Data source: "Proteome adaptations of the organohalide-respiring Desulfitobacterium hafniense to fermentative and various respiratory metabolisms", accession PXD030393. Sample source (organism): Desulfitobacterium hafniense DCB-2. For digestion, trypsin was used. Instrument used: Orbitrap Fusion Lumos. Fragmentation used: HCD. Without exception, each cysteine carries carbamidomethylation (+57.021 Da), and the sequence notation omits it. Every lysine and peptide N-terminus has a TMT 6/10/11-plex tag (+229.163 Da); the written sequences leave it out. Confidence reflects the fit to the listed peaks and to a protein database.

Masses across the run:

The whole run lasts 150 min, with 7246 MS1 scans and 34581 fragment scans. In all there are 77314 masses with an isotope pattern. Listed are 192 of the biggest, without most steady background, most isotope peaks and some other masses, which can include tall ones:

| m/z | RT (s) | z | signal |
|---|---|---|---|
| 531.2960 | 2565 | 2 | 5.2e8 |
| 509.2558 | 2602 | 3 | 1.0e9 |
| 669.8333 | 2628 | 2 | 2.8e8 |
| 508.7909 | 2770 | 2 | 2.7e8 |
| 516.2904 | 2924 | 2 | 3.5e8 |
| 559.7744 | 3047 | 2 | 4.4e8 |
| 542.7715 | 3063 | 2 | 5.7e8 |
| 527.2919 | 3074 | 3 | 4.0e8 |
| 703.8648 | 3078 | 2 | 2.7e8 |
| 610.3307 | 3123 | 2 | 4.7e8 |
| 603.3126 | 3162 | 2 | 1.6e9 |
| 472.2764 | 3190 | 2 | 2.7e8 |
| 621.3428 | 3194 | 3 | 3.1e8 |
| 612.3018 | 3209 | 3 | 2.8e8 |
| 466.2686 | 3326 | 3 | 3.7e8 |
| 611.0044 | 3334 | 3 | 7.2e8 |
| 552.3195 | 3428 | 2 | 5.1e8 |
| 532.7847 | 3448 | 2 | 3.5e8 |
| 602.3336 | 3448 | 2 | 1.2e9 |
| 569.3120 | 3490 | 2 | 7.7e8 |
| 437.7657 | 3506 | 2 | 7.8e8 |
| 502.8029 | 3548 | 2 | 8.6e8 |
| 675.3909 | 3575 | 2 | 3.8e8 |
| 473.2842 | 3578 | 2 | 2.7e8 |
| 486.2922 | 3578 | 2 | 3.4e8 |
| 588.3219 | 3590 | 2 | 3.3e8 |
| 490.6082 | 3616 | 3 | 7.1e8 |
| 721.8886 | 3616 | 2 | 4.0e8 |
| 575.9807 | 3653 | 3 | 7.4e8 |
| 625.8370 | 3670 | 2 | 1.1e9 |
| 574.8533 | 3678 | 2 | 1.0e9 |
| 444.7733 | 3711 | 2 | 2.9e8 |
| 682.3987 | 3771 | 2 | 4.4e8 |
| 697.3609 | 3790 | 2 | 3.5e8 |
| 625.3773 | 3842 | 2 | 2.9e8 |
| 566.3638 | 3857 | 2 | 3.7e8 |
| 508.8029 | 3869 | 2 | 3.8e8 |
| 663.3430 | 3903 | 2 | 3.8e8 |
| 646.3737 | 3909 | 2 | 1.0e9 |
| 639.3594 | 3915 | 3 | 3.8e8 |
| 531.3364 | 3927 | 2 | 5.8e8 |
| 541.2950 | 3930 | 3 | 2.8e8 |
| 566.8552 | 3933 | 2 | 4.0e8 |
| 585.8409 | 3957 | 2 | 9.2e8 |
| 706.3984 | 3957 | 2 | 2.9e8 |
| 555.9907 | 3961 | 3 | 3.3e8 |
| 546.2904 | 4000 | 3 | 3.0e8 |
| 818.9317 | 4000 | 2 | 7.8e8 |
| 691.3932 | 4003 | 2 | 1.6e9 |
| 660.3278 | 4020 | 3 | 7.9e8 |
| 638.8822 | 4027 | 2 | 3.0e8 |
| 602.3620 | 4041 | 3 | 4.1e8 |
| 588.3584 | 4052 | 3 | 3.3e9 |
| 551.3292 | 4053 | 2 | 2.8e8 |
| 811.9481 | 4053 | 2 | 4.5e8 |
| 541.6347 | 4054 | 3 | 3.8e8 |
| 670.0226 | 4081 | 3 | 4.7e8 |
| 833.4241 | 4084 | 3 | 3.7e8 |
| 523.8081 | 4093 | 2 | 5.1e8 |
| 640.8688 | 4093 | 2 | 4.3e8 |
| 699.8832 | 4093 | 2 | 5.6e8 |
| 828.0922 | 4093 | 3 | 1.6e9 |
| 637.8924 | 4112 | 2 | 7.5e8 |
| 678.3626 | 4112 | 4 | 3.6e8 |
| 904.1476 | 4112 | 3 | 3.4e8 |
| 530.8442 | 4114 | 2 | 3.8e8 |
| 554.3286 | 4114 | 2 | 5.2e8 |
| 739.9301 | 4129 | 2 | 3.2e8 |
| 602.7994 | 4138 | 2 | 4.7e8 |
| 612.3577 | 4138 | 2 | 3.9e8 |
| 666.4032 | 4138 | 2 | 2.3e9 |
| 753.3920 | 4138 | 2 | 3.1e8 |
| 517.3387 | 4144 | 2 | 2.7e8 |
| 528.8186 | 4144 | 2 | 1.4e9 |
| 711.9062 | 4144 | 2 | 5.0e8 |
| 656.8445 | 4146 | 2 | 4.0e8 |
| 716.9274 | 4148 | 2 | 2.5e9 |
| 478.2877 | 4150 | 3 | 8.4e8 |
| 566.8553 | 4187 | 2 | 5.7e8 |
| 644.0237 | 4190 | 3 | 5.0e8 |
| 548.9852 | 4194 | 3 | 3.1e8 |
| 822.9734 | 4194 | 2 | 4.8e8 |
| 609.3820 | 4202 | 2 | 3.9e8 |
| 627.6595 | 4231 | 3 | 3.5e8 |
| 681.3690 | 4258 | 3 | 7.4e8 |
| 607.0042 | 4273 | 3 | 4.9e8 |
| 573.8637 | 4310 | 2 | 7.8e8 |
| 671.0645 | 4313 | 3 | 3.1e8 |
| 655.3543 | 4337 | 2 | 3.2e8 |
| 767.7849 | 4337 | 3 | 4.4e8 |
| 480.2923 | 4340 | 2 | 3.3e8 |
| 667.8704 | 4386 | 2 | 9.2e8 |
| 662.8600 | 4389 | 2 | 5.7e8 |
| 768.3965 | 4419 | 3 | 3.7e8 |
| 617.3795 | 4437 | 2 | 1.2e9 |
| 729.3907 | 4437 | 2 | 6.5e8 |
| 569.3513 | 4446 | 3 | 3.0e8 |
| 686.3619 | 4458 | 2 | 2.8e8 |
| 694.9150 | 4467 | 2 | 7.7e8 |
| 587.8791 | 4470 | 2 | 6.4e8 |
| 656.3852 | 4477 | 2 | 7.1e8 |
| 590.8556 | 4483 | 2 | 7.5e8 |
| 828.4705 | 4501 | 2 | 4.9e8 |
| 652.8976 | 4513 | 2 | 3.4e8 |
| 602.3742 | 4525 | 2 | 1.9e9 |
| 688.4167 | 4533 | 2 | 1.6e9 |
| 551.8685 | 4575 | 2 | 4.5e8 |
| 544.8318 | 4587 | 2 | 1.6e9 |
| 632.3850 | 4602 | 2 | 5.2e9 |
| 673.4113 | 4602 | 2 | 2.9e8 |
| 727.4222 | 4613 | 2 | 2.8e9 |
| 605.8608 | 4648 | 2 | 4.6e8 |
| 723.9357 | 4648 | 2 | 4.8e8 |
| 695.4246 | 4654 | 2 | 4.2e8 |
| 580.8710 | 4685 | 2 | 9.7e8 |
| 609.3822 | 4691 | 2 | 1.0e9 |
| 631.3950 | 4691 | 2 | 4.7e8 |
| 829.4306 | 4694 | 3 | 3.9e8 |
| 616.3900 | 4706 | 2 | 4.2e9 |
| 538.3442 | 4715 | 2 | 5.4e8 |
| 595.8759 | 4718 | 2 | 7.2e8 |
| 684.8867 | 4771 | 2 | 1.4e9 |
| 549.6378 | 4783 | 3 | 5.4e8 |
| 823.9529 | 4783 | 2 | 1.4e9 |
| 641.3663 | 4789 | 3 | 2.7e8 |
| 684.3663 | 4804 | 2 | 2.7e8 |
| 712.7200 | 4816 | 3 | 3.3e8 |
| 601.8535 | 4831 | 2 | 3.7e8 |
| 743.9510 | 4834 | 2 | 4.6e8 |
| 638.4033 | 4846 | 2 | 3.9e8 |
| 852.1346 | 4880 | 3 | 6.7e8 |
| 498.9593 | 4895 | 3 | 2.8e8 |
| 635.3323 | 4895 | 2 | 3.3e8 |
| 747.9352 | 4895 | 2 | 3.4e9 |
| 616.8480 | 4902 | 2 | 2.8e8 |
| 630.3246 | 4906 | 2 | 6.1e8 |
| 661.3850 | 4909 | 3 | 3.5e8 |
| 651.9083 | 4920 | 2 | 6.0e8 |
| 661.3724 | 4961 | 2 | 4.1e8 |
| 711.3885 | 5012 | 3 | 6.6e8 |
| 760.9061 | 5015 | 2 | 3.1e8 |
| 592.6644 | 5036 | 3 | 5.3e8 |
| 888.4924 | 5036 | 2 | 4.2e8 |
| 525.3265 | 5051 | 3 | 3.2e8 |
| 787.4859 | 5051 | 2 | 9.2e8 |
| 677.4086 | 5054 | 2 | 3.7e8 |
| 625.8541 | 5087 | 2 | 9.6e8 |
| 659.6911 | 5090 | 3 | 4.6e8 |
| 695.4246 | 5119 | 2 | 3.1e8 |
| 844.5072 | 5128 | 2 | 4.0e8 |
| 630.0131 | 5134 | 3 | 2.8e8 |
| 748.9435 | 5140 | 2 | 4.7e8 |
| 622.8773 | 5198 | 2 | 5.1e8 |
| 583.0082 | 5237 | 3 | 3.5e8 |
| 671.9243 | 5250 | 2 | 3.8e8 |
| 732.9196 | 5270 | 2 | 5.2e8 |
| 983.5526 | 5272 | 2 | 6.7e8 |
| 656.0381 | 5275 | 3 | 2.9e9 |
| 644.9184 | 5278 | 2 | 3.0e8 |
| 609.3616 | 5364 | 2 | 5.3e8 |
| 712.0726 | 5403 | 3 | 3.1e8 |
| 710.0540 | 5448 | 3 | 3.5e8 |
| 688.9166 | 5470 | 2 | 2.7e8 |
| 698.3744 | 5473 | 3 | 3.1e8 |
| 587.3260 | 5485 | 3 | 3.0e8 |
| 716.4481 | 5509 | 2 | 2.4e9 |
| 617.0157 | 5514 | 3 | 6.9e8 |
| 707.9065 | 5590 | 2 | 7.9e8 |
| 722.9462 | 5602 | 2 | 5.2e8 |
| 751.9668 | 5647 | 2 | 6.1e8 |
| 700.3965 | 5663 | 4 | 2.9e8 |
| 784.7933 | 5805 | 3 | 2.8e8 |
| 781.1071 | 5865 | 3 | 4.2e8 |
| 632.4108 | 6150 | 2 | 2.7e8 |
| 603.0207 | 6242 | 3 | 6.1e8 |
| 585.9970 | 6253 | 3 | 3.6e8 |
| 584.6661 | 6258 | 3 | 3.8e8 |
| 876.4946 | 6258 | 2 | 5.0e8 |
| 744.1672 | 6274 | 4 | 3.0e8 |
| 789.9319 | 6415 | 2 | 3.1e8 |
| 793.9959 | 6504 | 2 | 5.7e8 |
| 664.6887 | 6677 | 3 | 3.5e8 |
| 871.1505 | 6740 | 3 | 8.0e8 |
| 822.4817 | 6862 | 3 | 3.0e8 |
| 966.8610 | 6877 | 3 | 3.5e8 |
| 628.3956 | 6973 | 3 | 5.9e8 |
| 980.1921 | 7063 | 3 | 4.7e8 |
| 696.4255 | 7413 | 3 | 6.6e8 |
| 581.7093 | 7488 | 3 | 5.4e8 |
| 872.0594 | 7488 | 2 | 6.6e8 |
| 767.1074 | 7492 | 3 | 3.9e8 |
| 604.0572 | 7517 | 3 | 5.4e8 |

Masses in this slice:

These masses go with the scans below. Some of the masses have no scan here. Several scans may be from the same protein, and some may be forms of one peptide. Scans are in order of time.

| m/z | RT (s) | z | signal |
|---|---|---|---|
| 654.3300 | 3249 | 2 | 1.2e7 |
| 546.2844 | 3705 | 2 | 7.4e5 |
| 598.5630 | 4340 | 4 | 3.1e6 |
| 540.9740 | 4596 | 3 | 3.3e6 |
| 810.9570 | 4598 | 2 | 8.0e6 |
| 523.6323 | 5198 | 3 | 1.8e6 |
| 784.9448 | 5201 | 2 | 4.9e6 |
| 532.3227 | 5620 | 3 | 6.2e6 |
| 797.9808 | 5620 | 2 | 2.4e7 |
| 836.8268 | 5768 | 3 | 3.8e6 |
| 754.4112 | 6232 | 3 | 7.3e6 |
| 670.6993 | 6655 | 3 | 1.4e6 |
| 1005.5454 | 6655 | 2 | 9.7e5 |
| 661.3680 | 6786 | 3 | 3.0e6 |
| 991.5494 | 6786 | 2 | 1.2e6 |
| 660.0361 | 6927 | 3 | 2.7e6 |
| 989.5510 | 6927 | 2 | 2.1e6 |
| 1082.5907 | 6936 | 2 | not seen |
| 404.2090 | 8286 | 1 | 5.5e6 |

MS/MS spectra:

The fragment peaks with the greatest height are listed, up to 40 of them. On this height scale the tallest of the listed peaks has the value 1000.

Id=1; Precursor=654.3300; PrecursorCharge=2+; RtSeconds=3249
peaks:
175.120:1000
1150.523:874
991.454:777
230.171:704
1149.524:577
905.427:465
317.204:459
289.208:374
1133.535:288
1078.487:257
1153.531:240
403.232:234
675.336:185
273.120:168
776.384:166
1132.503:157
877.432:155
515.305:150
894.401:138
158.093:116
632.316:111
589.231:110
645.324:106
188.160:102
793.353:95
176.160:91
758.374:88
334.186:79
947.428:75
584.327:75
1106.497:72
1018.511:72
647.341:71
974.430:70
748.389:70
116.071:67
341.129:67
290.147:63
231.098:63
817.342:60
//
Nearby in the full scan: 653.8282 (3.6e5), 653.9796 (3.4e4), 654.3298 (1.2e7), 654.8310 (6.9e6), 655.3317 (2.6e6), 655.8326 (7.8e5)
Matches:
1. SPTCTEIDR (confident, 99%)
Source protein: inorganic diphosphatase (Dhaf_1515, B8FP42)
Peaks accounted for: 175.120 y1 | 991.454 y8 | 230.171 intact tag | 905.427 b6 | 317.204 b1 | 289.208 a1 | 1133.535 b8 | 403.232 y3 | 675.336 b4 | 273.120 y2-NH3 | 776.384 b5 | 877.432 a6 | 515.305 b3 | 894.401 y7 | 158.093 y1-NH3 | 589.231 PTCTE internal | 645.324 precursor-H2O++ | 793.353 y6 | 758.374 b5-H2O | 1018.511 b7 | 647.341 a4 | 974.430 y8-NH3 | 748.389 a5 | 290.147 y2 | 231.098 TE internal

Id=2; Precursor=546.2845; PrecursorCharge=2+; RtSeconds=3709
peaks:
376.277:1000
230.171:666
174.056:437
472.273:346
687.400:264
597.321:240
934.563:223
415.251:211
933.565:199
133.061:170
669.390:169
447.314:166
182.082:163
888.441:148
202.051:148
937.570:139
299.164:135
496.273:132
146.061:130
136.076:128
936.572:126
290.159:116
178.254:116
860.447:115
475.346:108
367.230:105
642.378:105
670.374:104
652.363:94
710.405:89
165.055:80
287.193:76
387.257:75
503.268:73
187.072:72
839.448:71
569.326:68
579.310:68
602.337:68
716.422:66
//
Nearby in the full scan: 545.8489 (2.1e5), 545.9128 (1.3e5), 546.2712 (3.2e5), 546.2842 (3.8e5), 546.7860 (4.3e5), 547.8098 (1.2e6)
Matches:
1. HETLEAY (confident, 99%)
Source protein: inorganic diphosphatase (Dhaf_1515, B8FP42)
Peaks accounted for: 230.171 intact tag | 597.321 b3 | 182.082 y1 | 496.273 b2 | 136.076 imm. Y | 367.230 b1 | 710.405 b4 | 839.448 b5 | 569.326 a3 | 579.310 b3-H2O

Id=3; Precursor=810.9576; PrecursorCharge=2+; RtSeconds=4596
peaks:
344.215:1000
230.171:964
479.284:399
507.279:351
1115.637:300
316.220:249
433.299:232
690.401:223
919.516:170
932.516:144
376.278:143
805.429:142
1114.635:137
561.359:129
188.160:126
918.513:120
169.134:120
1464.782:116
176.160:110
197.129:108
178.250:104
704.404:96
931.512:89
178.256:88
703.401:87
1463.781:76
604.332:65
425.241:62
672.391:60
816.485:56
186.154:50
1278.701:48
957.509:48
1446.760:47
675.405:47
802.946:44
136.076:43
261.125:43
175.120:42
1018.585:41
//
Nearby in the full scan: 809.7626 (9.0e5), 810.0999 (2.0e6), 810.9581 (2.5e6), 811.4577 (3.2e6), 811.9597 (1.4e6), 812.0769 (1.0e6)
Matches:
1. NYPVLDEQGK (confident, 99%)
Source protein: inorganic diphosphatase (Dhaf_1515, B8FP42)
Peaks accounted for: 344.215 b1 | 230.171 intact tag | 479.284 a2 | 507.279 b2 | 316.220 a1 | 433.299 y2 | 690.401 y4 | 376.278 y1 | 805.429 y5 | 1114.635 y8 | 561.359 y3 | 918.513 y6 | 169.134 PV-CO internal | 197.129 PV internal | 931.512 b6 | 703.401 b4 | 604.332 b3 | 425.241 PVLD internal | 672.391 y4-H2O | 816.485 b5 | 675.405 a4 | 136.076 imm. Y | 261.125 YP internal

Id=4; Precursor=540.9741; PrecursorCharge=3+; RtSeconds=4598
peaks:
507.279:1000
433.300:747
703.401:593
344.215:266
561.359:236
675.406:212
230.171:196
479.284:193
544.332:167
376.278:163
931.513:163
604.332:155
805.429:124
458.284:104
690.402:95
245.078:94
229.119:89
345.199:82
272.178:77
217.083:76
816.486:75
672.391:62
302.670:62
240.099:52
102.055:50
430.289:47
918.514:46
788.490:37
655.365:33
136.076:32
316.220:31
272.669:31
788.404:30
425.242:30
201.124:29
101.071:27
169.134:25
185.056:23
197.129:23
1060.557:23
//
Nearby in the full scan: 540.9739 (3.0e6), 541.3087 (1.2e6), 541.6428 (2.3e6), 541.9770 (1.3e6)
The same neutral mass as scan 3, in a different charge state and at about the same time. Shared peaks include that scan's b5, b6, y1, y2, y3, y4, y5 and y6.
Matches:
1. NYPVLDEQGK (confident, 99%)
Source protein: inorganic diphosphatase (Dhaf_1515, B8FP42)
Peaks accounted for: 507.279 b2 | 433.300 y2 | 703.401 b4 | 344.215 b1 | 561.359 y3 | 675.406 a4 | 230.171 intact tag | 479.284 a2 | 544.332 y3-NH3 | 376.278 y1 | 931.513 b6 | 604.332 b3 | 805.429 y5 | 690.402 y4 | 245.078 DE internal | 229.119 LD internal | 217.083 DE-CO internal | 816.486 b5 | 672.391 y4-H2O | 102.055 imm. E | 918.514 y6 | 788.490 a5 | 136.076 imm. Y | 316.220 a1 | 272.669 y3-NH3++ | 788.404 y5-NH3 | 425.242 PVLD internal | 201.124 LD-CO internal | 101.071 imm. Q | 169.134 PV-CO internal | 197.129 PV internal | 1060.557 b7

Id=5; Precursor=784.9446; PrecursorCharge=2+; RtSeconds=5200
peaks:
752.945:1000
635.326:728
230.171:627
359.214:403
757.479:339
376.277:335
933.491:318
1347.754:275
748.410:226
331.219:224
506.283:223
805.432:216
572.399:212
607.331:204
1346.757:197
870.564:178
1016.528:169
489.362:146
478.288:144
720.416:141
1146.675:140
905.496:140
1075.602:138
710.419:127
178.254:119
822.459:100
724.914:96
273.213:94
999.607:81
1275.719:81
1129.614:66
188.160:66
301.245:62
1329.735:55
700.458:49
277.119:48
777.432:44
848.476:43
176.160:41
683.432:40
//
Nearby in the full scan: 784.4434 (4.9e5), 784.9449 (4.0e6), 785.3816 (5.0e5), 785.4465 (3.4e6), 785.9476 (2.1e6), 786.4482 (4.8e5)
Matches:
1. EFEIGQM(+15.99)IK (confident, 99%)
Source protein: D-alanine--D-alanyl carrier protein ligase (dltA, B8FZF0)
Peaks accounted for: 752.945 precursor-CH4SO++ | 635.326 b3 | 230.171 intact tag | 359.214 b1 | 757.479 y5-CH4SO | 376.277 y1 | 933.491 b6 | 748.410 b4 | 331.219 a1 | 506.283 b2 | 805.432 b5 | 572.399 y3-CH4SO | 607.331 a3 | 870.564 y6-CH4SO | 1016.528 b7-CH4SO | 489.362 y2 | 478.288 a2 | 720.416 a4 | 1146.675 y8-CH4SO | 905.496 a6 | 999.607 y7-CH4SO | 1129.614 b8-CH4SO | 700.458 y4-CH4SO | 777.432 a5

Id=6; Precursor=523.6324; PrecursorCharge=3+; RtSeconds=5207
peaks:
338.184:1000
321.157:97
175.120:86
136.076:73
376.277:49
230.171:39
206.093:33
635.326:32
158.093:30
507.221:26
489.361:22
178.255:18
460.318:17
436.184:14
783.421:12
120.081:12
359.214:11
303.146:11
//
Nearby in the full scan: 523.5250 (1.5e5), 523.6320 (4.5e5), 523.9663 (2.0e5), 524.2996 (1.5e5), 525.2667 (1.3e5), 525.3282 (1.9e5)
Same neutral mass as scan 5, in a different charge state and at about the same time. The peaks in common include scan 5's b1, b3, y1 and y2.
Matches:
1. EFEIGQM(+15.99)IK (fairly confident, 90%)
Source protein: D-alanine--D-alanyl carrier protein ligase (dltA, B8FZF0)
Peaks accounted for: 376.277 y1 | 230.171 intact tag | 635.326 b3 | 489.361 y2 | 120.081 imm. F | 359.214 b1

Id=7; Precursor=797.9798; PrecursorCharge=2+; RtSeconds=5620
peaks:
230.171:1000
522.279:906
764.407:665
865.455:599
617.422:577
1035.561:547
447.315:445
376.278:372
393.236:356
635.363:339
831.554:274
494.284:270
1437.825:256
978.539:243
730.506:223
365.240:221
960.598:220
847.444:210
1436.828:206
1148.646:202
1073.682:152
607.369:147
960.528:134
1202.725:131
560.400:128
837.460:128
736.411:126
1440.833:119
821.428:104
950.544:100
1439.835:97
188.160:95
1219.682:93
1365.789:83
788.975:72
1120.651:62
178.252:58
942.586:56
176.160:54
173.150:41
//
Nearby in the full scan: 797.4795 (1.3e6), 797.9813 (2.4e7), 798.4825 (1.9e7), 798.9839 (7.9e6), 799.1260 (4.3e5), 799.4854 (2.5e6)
Matches:
1. YEIETIGIAK (confident, 99%)
Source protein: D-alanine--D-alanine ligase (ddl, B8FWD5)
Peaks accounted for: 230.171 intact tag | 522.279 b2 | 764.407 b4 | 865.455 b5 | 617.422 y4 | 1035.561 b7 | 447.315 y2 | 376.278 y1 | 393.236 b1 | 635.363 b3 | 831.554 y6 | 494.284 a2 | 978.539 b6 | 730.506 y5 | 365.240 a1 | 960.598 y7 | 847.444 b5-H2O | 1148.646 b8 | 1073.682 y8 | 607.369 a3 | 960.528 b6-H2O | 1202.725 y9 | 560.400 y3 | 837.460 a5 | 736.411 a4 | 950.544 a6 | 1219.682 b9 | 788.975 precursor-H2O++ | 1120.651 a8 | 942.586 y7-H2O

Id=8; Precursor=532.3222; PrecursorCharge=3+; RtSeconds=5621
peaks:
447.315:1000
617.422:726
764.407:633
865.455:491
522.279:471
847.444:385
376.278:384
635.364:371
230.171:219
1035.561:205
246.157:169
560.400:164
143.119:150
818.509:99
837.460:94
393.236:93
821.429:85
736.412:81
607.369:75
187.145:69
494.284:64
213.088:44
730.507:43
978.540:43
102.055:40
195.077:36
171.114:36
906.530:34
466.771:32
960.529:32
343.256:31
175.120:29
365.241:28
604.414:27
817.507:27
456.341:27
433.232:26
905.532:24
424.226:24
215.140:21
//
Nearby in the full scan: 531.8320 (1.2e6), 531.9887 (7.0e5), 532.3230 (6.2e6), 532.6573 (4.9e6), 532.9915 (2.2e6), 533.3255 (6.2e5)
Same neutral mass as scan 7, in a different charge state and at about the same time. The peaks in common include scan 7's b5, b6, b7, y1, y2, y3, y4 and y5.
Matches:
1. YEIETIGIAK (confident, 99%)
Source protein: D-alanine--D-alanine ligase (ddl, B8FWD5)
Peaks accounted for: 447.315 y2 | 617.422 y4 | 764.407 b4 | 865.455 b5 | 522.279 b2 | 847.444 b5-H2O | 376.278 y1 | 635.364 b3 | 230.171 intact tag | 1035.561 b7 | 560.400 y3 | 143.119 IG-CO internal | 837.460 a5 | 393.236 b1 | 736.412 a4 | 607.369 a3 | 187.145 TI-CO internal | 494.284 a2 | 730.507 y5 | 978.540 b6 | 102.055 imm. E | 171.114 IG internal | 960.529 b6-H2O | 365.241 a1 | 215.140 TI internal

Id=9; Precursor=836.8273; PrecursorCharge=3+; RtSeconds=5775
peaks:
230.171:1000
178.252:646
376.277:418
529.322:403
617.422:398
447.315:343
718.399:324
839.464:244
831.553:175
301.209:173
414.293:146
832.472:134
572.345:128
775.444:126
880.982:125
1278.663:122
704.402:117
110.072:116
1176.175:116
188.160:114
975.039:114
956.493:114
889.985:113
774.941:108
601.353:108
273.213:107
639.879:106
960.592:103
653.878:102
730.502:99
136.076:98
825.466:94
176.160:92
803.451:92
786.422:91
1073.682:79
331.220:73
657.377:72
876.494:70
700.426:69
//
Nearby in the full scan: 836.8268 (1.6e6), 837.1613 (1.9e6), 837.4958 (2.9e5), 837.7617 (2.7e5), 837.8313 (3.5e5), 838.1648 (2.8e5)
Compared with scan 7, this peptide measures about 913.52 Da heavier. Recurring here: that scan's y1, y2, y4, y5, y6, y7 and y8.
Matches:
1. AIDQEKYEIETIGIAK (confident, 99%)
Source protein: D-alanine--D-alanine ligase (ddl, B8FWD5)
Peaks accounted for: 230.171 intact tag | 376.277 y1 | 529.322 b3 | 617.422 y4 | 447.315 y2 | 718.399 b8++ | 839.464 b10++ | 831.553 y6 | 301.209 b1 | 414.293 b2 | 572.345 b6++ | 775.444 b9++ 13C | 880.982 b11-H2O++ | 975.039 b13++ | 889.985 b11++ | 774.941 b9++ | 273.213 a1 | 960.592 y7 | 653.878 b7++ | 730.502 y5 | 136.076 imm. Y | 786.422 b5 | 1073.682 y8 | 657.377 b4

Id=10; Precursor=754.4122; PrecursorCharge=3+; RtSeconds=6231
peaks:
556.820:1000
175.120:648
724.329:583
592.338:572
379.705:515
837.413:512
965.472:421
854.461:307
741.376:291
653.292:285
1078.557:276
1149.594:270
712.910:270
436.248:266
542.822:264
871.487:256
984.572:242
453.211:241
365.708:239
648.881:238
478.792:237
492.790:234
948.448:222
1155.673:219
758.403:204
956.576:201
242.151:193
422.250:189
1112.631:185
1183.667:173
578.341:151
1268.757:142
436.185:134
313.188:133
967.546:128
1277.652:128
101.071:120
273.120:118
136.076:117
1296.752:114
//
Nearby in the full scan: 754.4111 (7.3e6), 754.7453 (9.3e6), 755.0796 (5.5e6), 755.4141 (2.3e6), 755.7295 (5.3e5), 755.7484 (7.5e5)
Matches:
1. NREELIQALQLAAEYDR (confident, 99%)
Source protein: D-alanine--D-alanine ligase (ddl, B8FWD5)
Peaks accounted for: 556.820 b7++ | 175.120 y1 | 724.329 y6 | 592.338 b8++ | 379.705 b4++ | 837.413 y7 | 965.472 y8 | 854.461 b5-NH3 | 741.376 b4-NH3 | 653.292 y5 | 1078.557 y9 | 1149.594 y10 | 712.910 b10++ | 436.248 b5++ | 871.487 b5 | 984.572 b6 | 453.211 y3 | 648.881 b9++ | 492.790 b6++ | 948.448 y8-NH3 | 1155.673 a8 | 758.403 b4 | 956.576 a6 | 242.151 b2-NH3++ | 1112.631 b7 | 1183.667 b8 | 1268.757 a9 | 436.185 y3-NH3 | 313.188 IQA internal | 967.546 b6-NH3 | 1277.652 y11 | 101.071 imm. Q | 273.120 y2-NH3 | 136.076 imm. Y | 1296.752 b9

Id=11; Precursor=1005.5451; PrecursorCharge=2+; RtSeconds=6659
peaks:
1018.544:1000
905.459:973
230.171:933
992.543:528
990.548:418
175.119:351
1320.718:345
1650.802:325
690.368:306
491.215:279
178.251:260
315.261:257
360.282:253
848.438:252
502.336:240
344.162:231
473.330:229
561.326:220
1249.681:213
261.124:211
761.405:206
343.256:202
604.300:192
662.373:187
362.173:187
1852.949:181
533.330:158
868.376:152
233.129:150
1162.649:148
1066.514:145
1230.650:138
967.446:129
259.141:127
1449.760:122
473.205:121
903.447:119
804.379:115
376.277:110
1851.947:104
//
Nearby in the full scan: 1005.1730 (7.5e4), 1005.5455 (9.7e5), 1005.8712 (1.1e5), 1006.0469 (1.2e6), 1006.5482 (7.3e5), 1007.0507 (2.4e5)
Matches:
1. LW(+31.99)EASGIPYTELITR (fairly confident, 90%)
Source protein: D-alanine--D-alanine ligase (ddl, B8FWD5)
Peaks accounted for: 1018.544 b7 | 905.459 b6 | 230.171 intact tag | 992.543 y8 | 990.548 a7 | 175.119 y1 | 1320.718 y12 | 1650.802 y14-NH3 | 690.368 b3 | 491.215 PYTE internal | 315.261 a1 | 848.438 b5 | 502.336 y4 | 344.162 PYT-H2O internal | 561.326 b2 | 1249.681 y11 | 261.124 PY internal | 761.405 b4 | 343.256 b1 | 604.300 PYTEL internal | 662.373 a3 | 362.173 PYT internal | 533.330 a2 | 233.129 PY-CO internal | 1162.649 y10 | 259.141 y2-NH3 | 1449.760 y13

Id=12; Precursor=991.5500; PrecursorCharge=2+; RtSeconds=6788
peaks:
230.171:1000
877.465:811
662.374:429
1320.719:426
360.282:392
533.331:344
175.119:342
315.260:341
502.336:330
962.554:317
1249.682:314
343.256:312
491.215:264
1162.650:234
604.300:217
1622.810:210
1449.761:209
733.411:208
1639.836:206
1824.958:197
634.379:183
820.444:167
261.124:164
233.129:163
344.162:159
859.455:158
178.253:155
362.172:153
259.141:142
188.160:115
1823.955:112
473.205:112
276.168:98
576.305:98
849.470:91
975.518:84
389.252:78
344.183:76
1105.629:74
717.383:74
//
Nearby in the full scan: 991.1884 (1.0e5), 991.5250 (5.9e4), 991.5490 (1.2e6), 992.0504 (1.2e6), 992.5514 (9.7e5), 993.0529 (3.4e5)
Against scan 11, the neutral mass is about 27.99 Da lighter. Recurring here: that scan's b1, y1, y4, y10, y11, y12 and y13. Moved by the same mass: scan 11's b2 to 533.331, b3 to 662.374, b4 to 733.411, b5 to 820.444, b6 to 877.465.
Matches:
1. LW(+3.99)EASGIPYTELITR (fairly confident, 90%)
Source protein: D-alanine--D-alanine ligase (ddl, B8FWD5)
Peaks accounted for: 230.171 intact tag | 877.465 b6 | 662.374 b3 | 1320.719 y12 | 533.331 b2 | 175.119 y1 | 315.260 a1 | 502.336 y4 | 1249.682 y11 | 343.256 b1 | 491.215 PYTE internal | 1162.650 y10 | 604.300 PYTEL internal | 1622.810 y14-NH3 | 1449.761 y13 | 733.411 b4 | 1639.836 y14 | 634.379 a3 | 820.444 b5 | 261.124 PY internal | 233.129 PY-CO internal | 344.162 PYT-H2O internal | 859.455 b6-H2O | 362.172 PYT internal | 259.141 y2-NH3 | 276.168 y2 | 849.470 a6 | 975.518 y8-NH3 | 389.252 y3 | 344.183 TEL internal | 1105.629 y9 | 717.383 PYTELI internal

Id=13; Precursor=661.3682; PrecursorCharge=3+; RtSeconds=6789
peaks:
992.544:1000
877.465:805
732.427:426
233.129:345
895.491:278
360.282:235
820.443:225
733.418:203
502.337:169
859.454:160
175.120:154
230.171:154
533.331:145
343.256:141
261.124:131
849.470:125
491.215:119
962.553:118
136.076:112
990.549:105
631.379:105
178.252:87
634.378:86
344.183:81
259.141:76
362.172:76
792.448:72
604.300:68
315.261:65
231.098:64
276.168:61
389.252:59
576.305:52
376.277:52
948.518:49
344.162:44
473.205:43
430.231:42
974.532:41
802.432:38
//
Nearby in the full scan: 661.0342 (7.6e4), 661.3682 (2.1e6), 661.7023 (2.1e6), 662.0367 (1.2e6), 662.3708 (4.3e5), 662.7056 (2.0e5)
Same neutral mass as scan 12, at another charge and at about the same time. The peaks in common include scan 12's b2, b4, b5, b6, y1, y2, y3 and y4.
Matches:
1. LW(+3.99)EASGIPYTELITR (fairly confident, 90%)
Source protein: D-alanine--D-alanine ligase (ddl, B8FWD5)
Peaks accounted for: 992.544 y8 | 877.465 b6 | 732.427 y6 | 233.129 PY-CO internal | 895.491 y7 | 820.443 b5 | 733.418 b4 | 502.337 y4 | 859.454 b6-H2O | 175.120 y1 | 230.171 intact tag | 533.331 b2 | 343.256 b1 | 261.124 PY internal | 849.470 a6 | 491.215 PYTE internal | 962.553 a7 | 136.076 imm. Y | 990.549 b7 | 631.379 y5 | 634.378 a3 | 344.183 TEL internal | 259.141 y2-NH3 | 362.172 PYT internal | 792.448 a5 | 604.300 PYTEL internal | 315.261 a1 | 231.098 TE internal | 276.168 y2 | 389.252 y3 | 344.162 PYT-H2O internal | 974.532 y8-H2O | 802.432 b5-H2O

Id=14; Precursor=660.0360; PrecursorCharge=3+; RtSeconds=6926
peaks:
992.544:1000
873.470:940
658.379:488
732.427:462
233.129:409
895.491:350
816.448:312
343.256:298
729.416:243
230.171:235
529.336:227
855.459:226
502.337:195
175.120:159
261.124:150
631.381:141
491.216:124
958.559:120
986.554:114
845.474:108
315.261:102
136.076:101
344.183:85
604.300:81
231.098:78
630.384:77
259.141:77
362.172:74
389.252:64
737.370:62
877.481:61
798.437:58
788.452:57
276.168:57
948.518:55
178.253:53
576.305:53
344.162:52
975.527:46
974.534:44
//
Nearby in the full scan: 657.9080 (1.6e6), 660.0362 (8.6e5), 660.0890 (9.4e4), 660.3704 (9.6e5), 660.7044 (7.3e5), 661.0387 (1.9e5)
Compared with scan 13, this peptide measures about 4.00 Da lighter. Shared peaks include scan 13's y1, y2, y3, y4, y5, y6, y7 and y8. Moved by the same mass: scan 13's b2 to 529.336, b4 to 729.416, b5 to 816.448, b6 to 873.470, b7 to 986.554.
Matches:
1. LWEASGIPYTELITR (confident, 99%)
Source protein: D-alanine--D-alanine ligase (ddl, B8FWD5)
Peaks accounted for: 992.544 y8 | 873.470 b6 | 658.379 b3 | 732.427 y6 | 233.129 PY-CO internal | 895.491 y7 | 816.448 b5 | 343.256 b1 | 729.416 b4 | 230.171 intact tag | 529.336 b2 | 855.459 b6-H2O | 502.337 y4 | 175.120 y1 | 261.124 PY internal | 631.381 y5 | 491.216 PYTE internal | 958.559 a7 | 986.554 b7 | 845.474 a6 | 315.261 a1 | 136.076 imm. Y | 344.183 TEL internal | 604.300 PYTEL internal | 231.098 TE internal | 630.384 a3 | 259.141 y2-NH3 | 362.172 PYT internal | 389.252 y3 | 877.481 y7-H2O | 798.437 b5-H2O | 788.452 a5 | 276.168 y2 | 344.162 PYT-H2O internal | 975.527 y8-NH3 | 974.534 y8-H2O

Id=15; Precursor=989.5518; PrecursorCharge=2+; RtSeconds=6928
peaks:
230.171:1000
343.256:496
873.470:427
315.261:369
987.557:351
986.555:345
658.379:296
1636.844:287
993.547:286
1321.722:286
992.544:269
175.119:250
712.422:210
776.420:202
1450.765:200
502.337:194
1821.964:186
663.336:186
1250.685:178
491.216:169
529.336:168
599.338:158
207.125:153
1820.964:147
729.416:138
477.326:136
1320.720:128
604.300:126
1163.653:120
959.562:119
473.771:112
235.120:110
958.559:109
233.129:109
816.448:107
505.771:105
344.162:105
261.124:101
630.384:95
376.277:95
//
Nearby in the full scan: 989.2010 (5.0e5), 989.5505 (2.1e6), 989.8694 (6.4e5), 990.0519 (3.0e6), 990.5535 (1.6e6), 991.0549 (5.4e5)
The same neutral mass as scan 14, at another charge and at about the same time. Shared peaks include that scan's b3, b4, b5, b6, b7, y1, y4 and y8.
Matches:
1. LWEASGIPYTELITR (confident, 99%)
Source protein: D-alanine--D-alanine ligase (ddl, B8FWD5)
Peaks accounted for: 230.171 intact tag | 343.256 b1 | 873.470 b6 | 315.261 a1 | 987.557 b7 13C | 986.555 b7 | 658.379 b3 | 993.547 y8 13C | 992.544 y8 | 175.119 y1 | 502.337 y4 | 491.216 PYTE internal | 529.336 b2 | 729.416 b4 | 1320.720 y12 | 604.300 PYTEL internal | 959.562 a7 13C | 958.559 a7 | 816.448 b5 | 630.384 a3

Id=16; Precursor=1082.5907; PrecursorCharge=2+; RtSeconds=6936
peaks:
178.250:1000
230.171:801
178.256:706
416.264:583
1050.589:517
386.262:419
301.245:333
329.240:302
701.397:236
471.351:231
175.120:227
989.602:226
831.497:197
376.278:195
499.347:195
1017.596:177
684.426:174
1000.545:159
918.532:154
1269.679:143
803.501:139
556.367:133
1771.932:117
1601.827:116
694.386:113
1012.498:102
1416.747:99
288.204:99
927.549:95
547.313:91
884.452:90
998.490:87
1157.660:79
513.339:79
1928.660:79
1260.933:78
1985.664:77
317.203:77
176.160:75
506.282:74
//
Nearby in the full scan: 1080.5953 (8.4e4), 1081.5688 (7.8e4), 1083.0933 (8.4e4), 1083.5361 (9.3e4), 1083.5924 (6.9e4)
Matches:
1. VGIGQFSVM(+15.99)GLEGLDQLR (confident, 99%)
Source protein: inorganic diphosphatase (Dhaf_1515, B8FP42)
Peaks accounted for: 230.171 intact tag | 416.264 y3 | 1050.589 precursor-CH4SO++ | 386.262 b2 | 301.245 a1 | 329.240 b1 | 701.397 y6 | 471.351 a3 | 175.120 y1 | 989.602 a8 | 831.497 b6 | 499.347 b3 | 1017.596 b8 | 684.426 b5 | 1000.545 y9 | 918.532 b7 | 1269.679 y12-CH4SO | 803.501 a6 | 556.367 b4 | 1771.932 y17-CH4SO | 1601.827 y15-CH4SO | 1416.747 y13-CH4SO | 288.204 y2 | 1157.660 b10-CH4SO

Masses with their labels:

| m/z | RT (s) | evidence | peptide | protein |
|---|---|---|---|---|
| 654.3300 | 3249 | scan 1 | SPTCTEIDR | inorganic diphosphatase (B8FP42) |
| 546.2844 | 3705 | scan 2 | HETLEAY | inorganic diphosphatase (B8FP42) |
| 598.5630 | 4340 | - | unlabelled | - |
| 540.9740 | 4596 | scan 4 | NYPVLDEQGK | inorganic diphosphatase (B8FP42) |
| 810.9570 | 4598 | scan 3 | NYPVLDEQGK | inorganic diphosphatase (B8FP42) |
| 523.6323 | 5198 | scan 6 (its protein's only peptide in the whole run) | EFEIGQM(+15.99)IK | dltA (rests on one peptide) |
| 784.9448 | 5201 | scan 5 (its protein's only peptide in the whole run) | EFEIGQM(+15.99)IK | dltA (rests on one peptide) |
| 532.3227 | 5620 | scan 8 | YEIETIGIAK | ddl |
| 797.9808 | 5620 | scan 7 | YEIETIGIAK | ddl |
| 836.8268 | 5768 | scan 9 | AIDQEKYEIETIGIAK | ddl |
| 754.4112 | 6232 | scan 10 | NREELIQALQLAAEYDR | ddl |
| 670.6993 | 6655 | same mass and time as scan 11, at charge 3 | LW(+31.99)EASGIPYTELITR | ddl |
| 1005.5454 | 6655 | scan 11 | LW(+31.99)EASGIPYTELITR | ddl |
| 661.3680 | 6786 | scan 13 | LW(+3.99)EASGIPYTELITR | ddl |
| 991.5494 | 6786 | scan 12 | LW(+3.99)EASGIPYTELITR | ddl |
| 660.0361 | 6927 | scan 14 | LWEASGIPYTELITR | ddl |
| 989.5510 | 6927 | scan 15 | LWEASGIPYTELITR | ddl |
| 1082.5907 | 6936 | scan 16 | VGIGQFSVM(+15.99)GLEGLDQLR | inorganic diphosphatase (B8FP42) |
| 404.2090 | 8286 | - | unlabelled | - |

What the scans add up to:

- Scans 1, 2, 3, 4 and 16: 4 peptides of inorganic diphosphatase (Dhaf_1515, B8FP42). These scans cover residues 171-177, 279-288, 390-398 and 449-466 of its 544 residues.
- Scans 7, 8, 9, 10, 11, 12, 13, 14 and 15: 4 peptides of D-alanine--D-alanine ligase (ddl, B8FWD5). These scans cover residues 30-45, 198-214 and 328-342 of its 361 residues.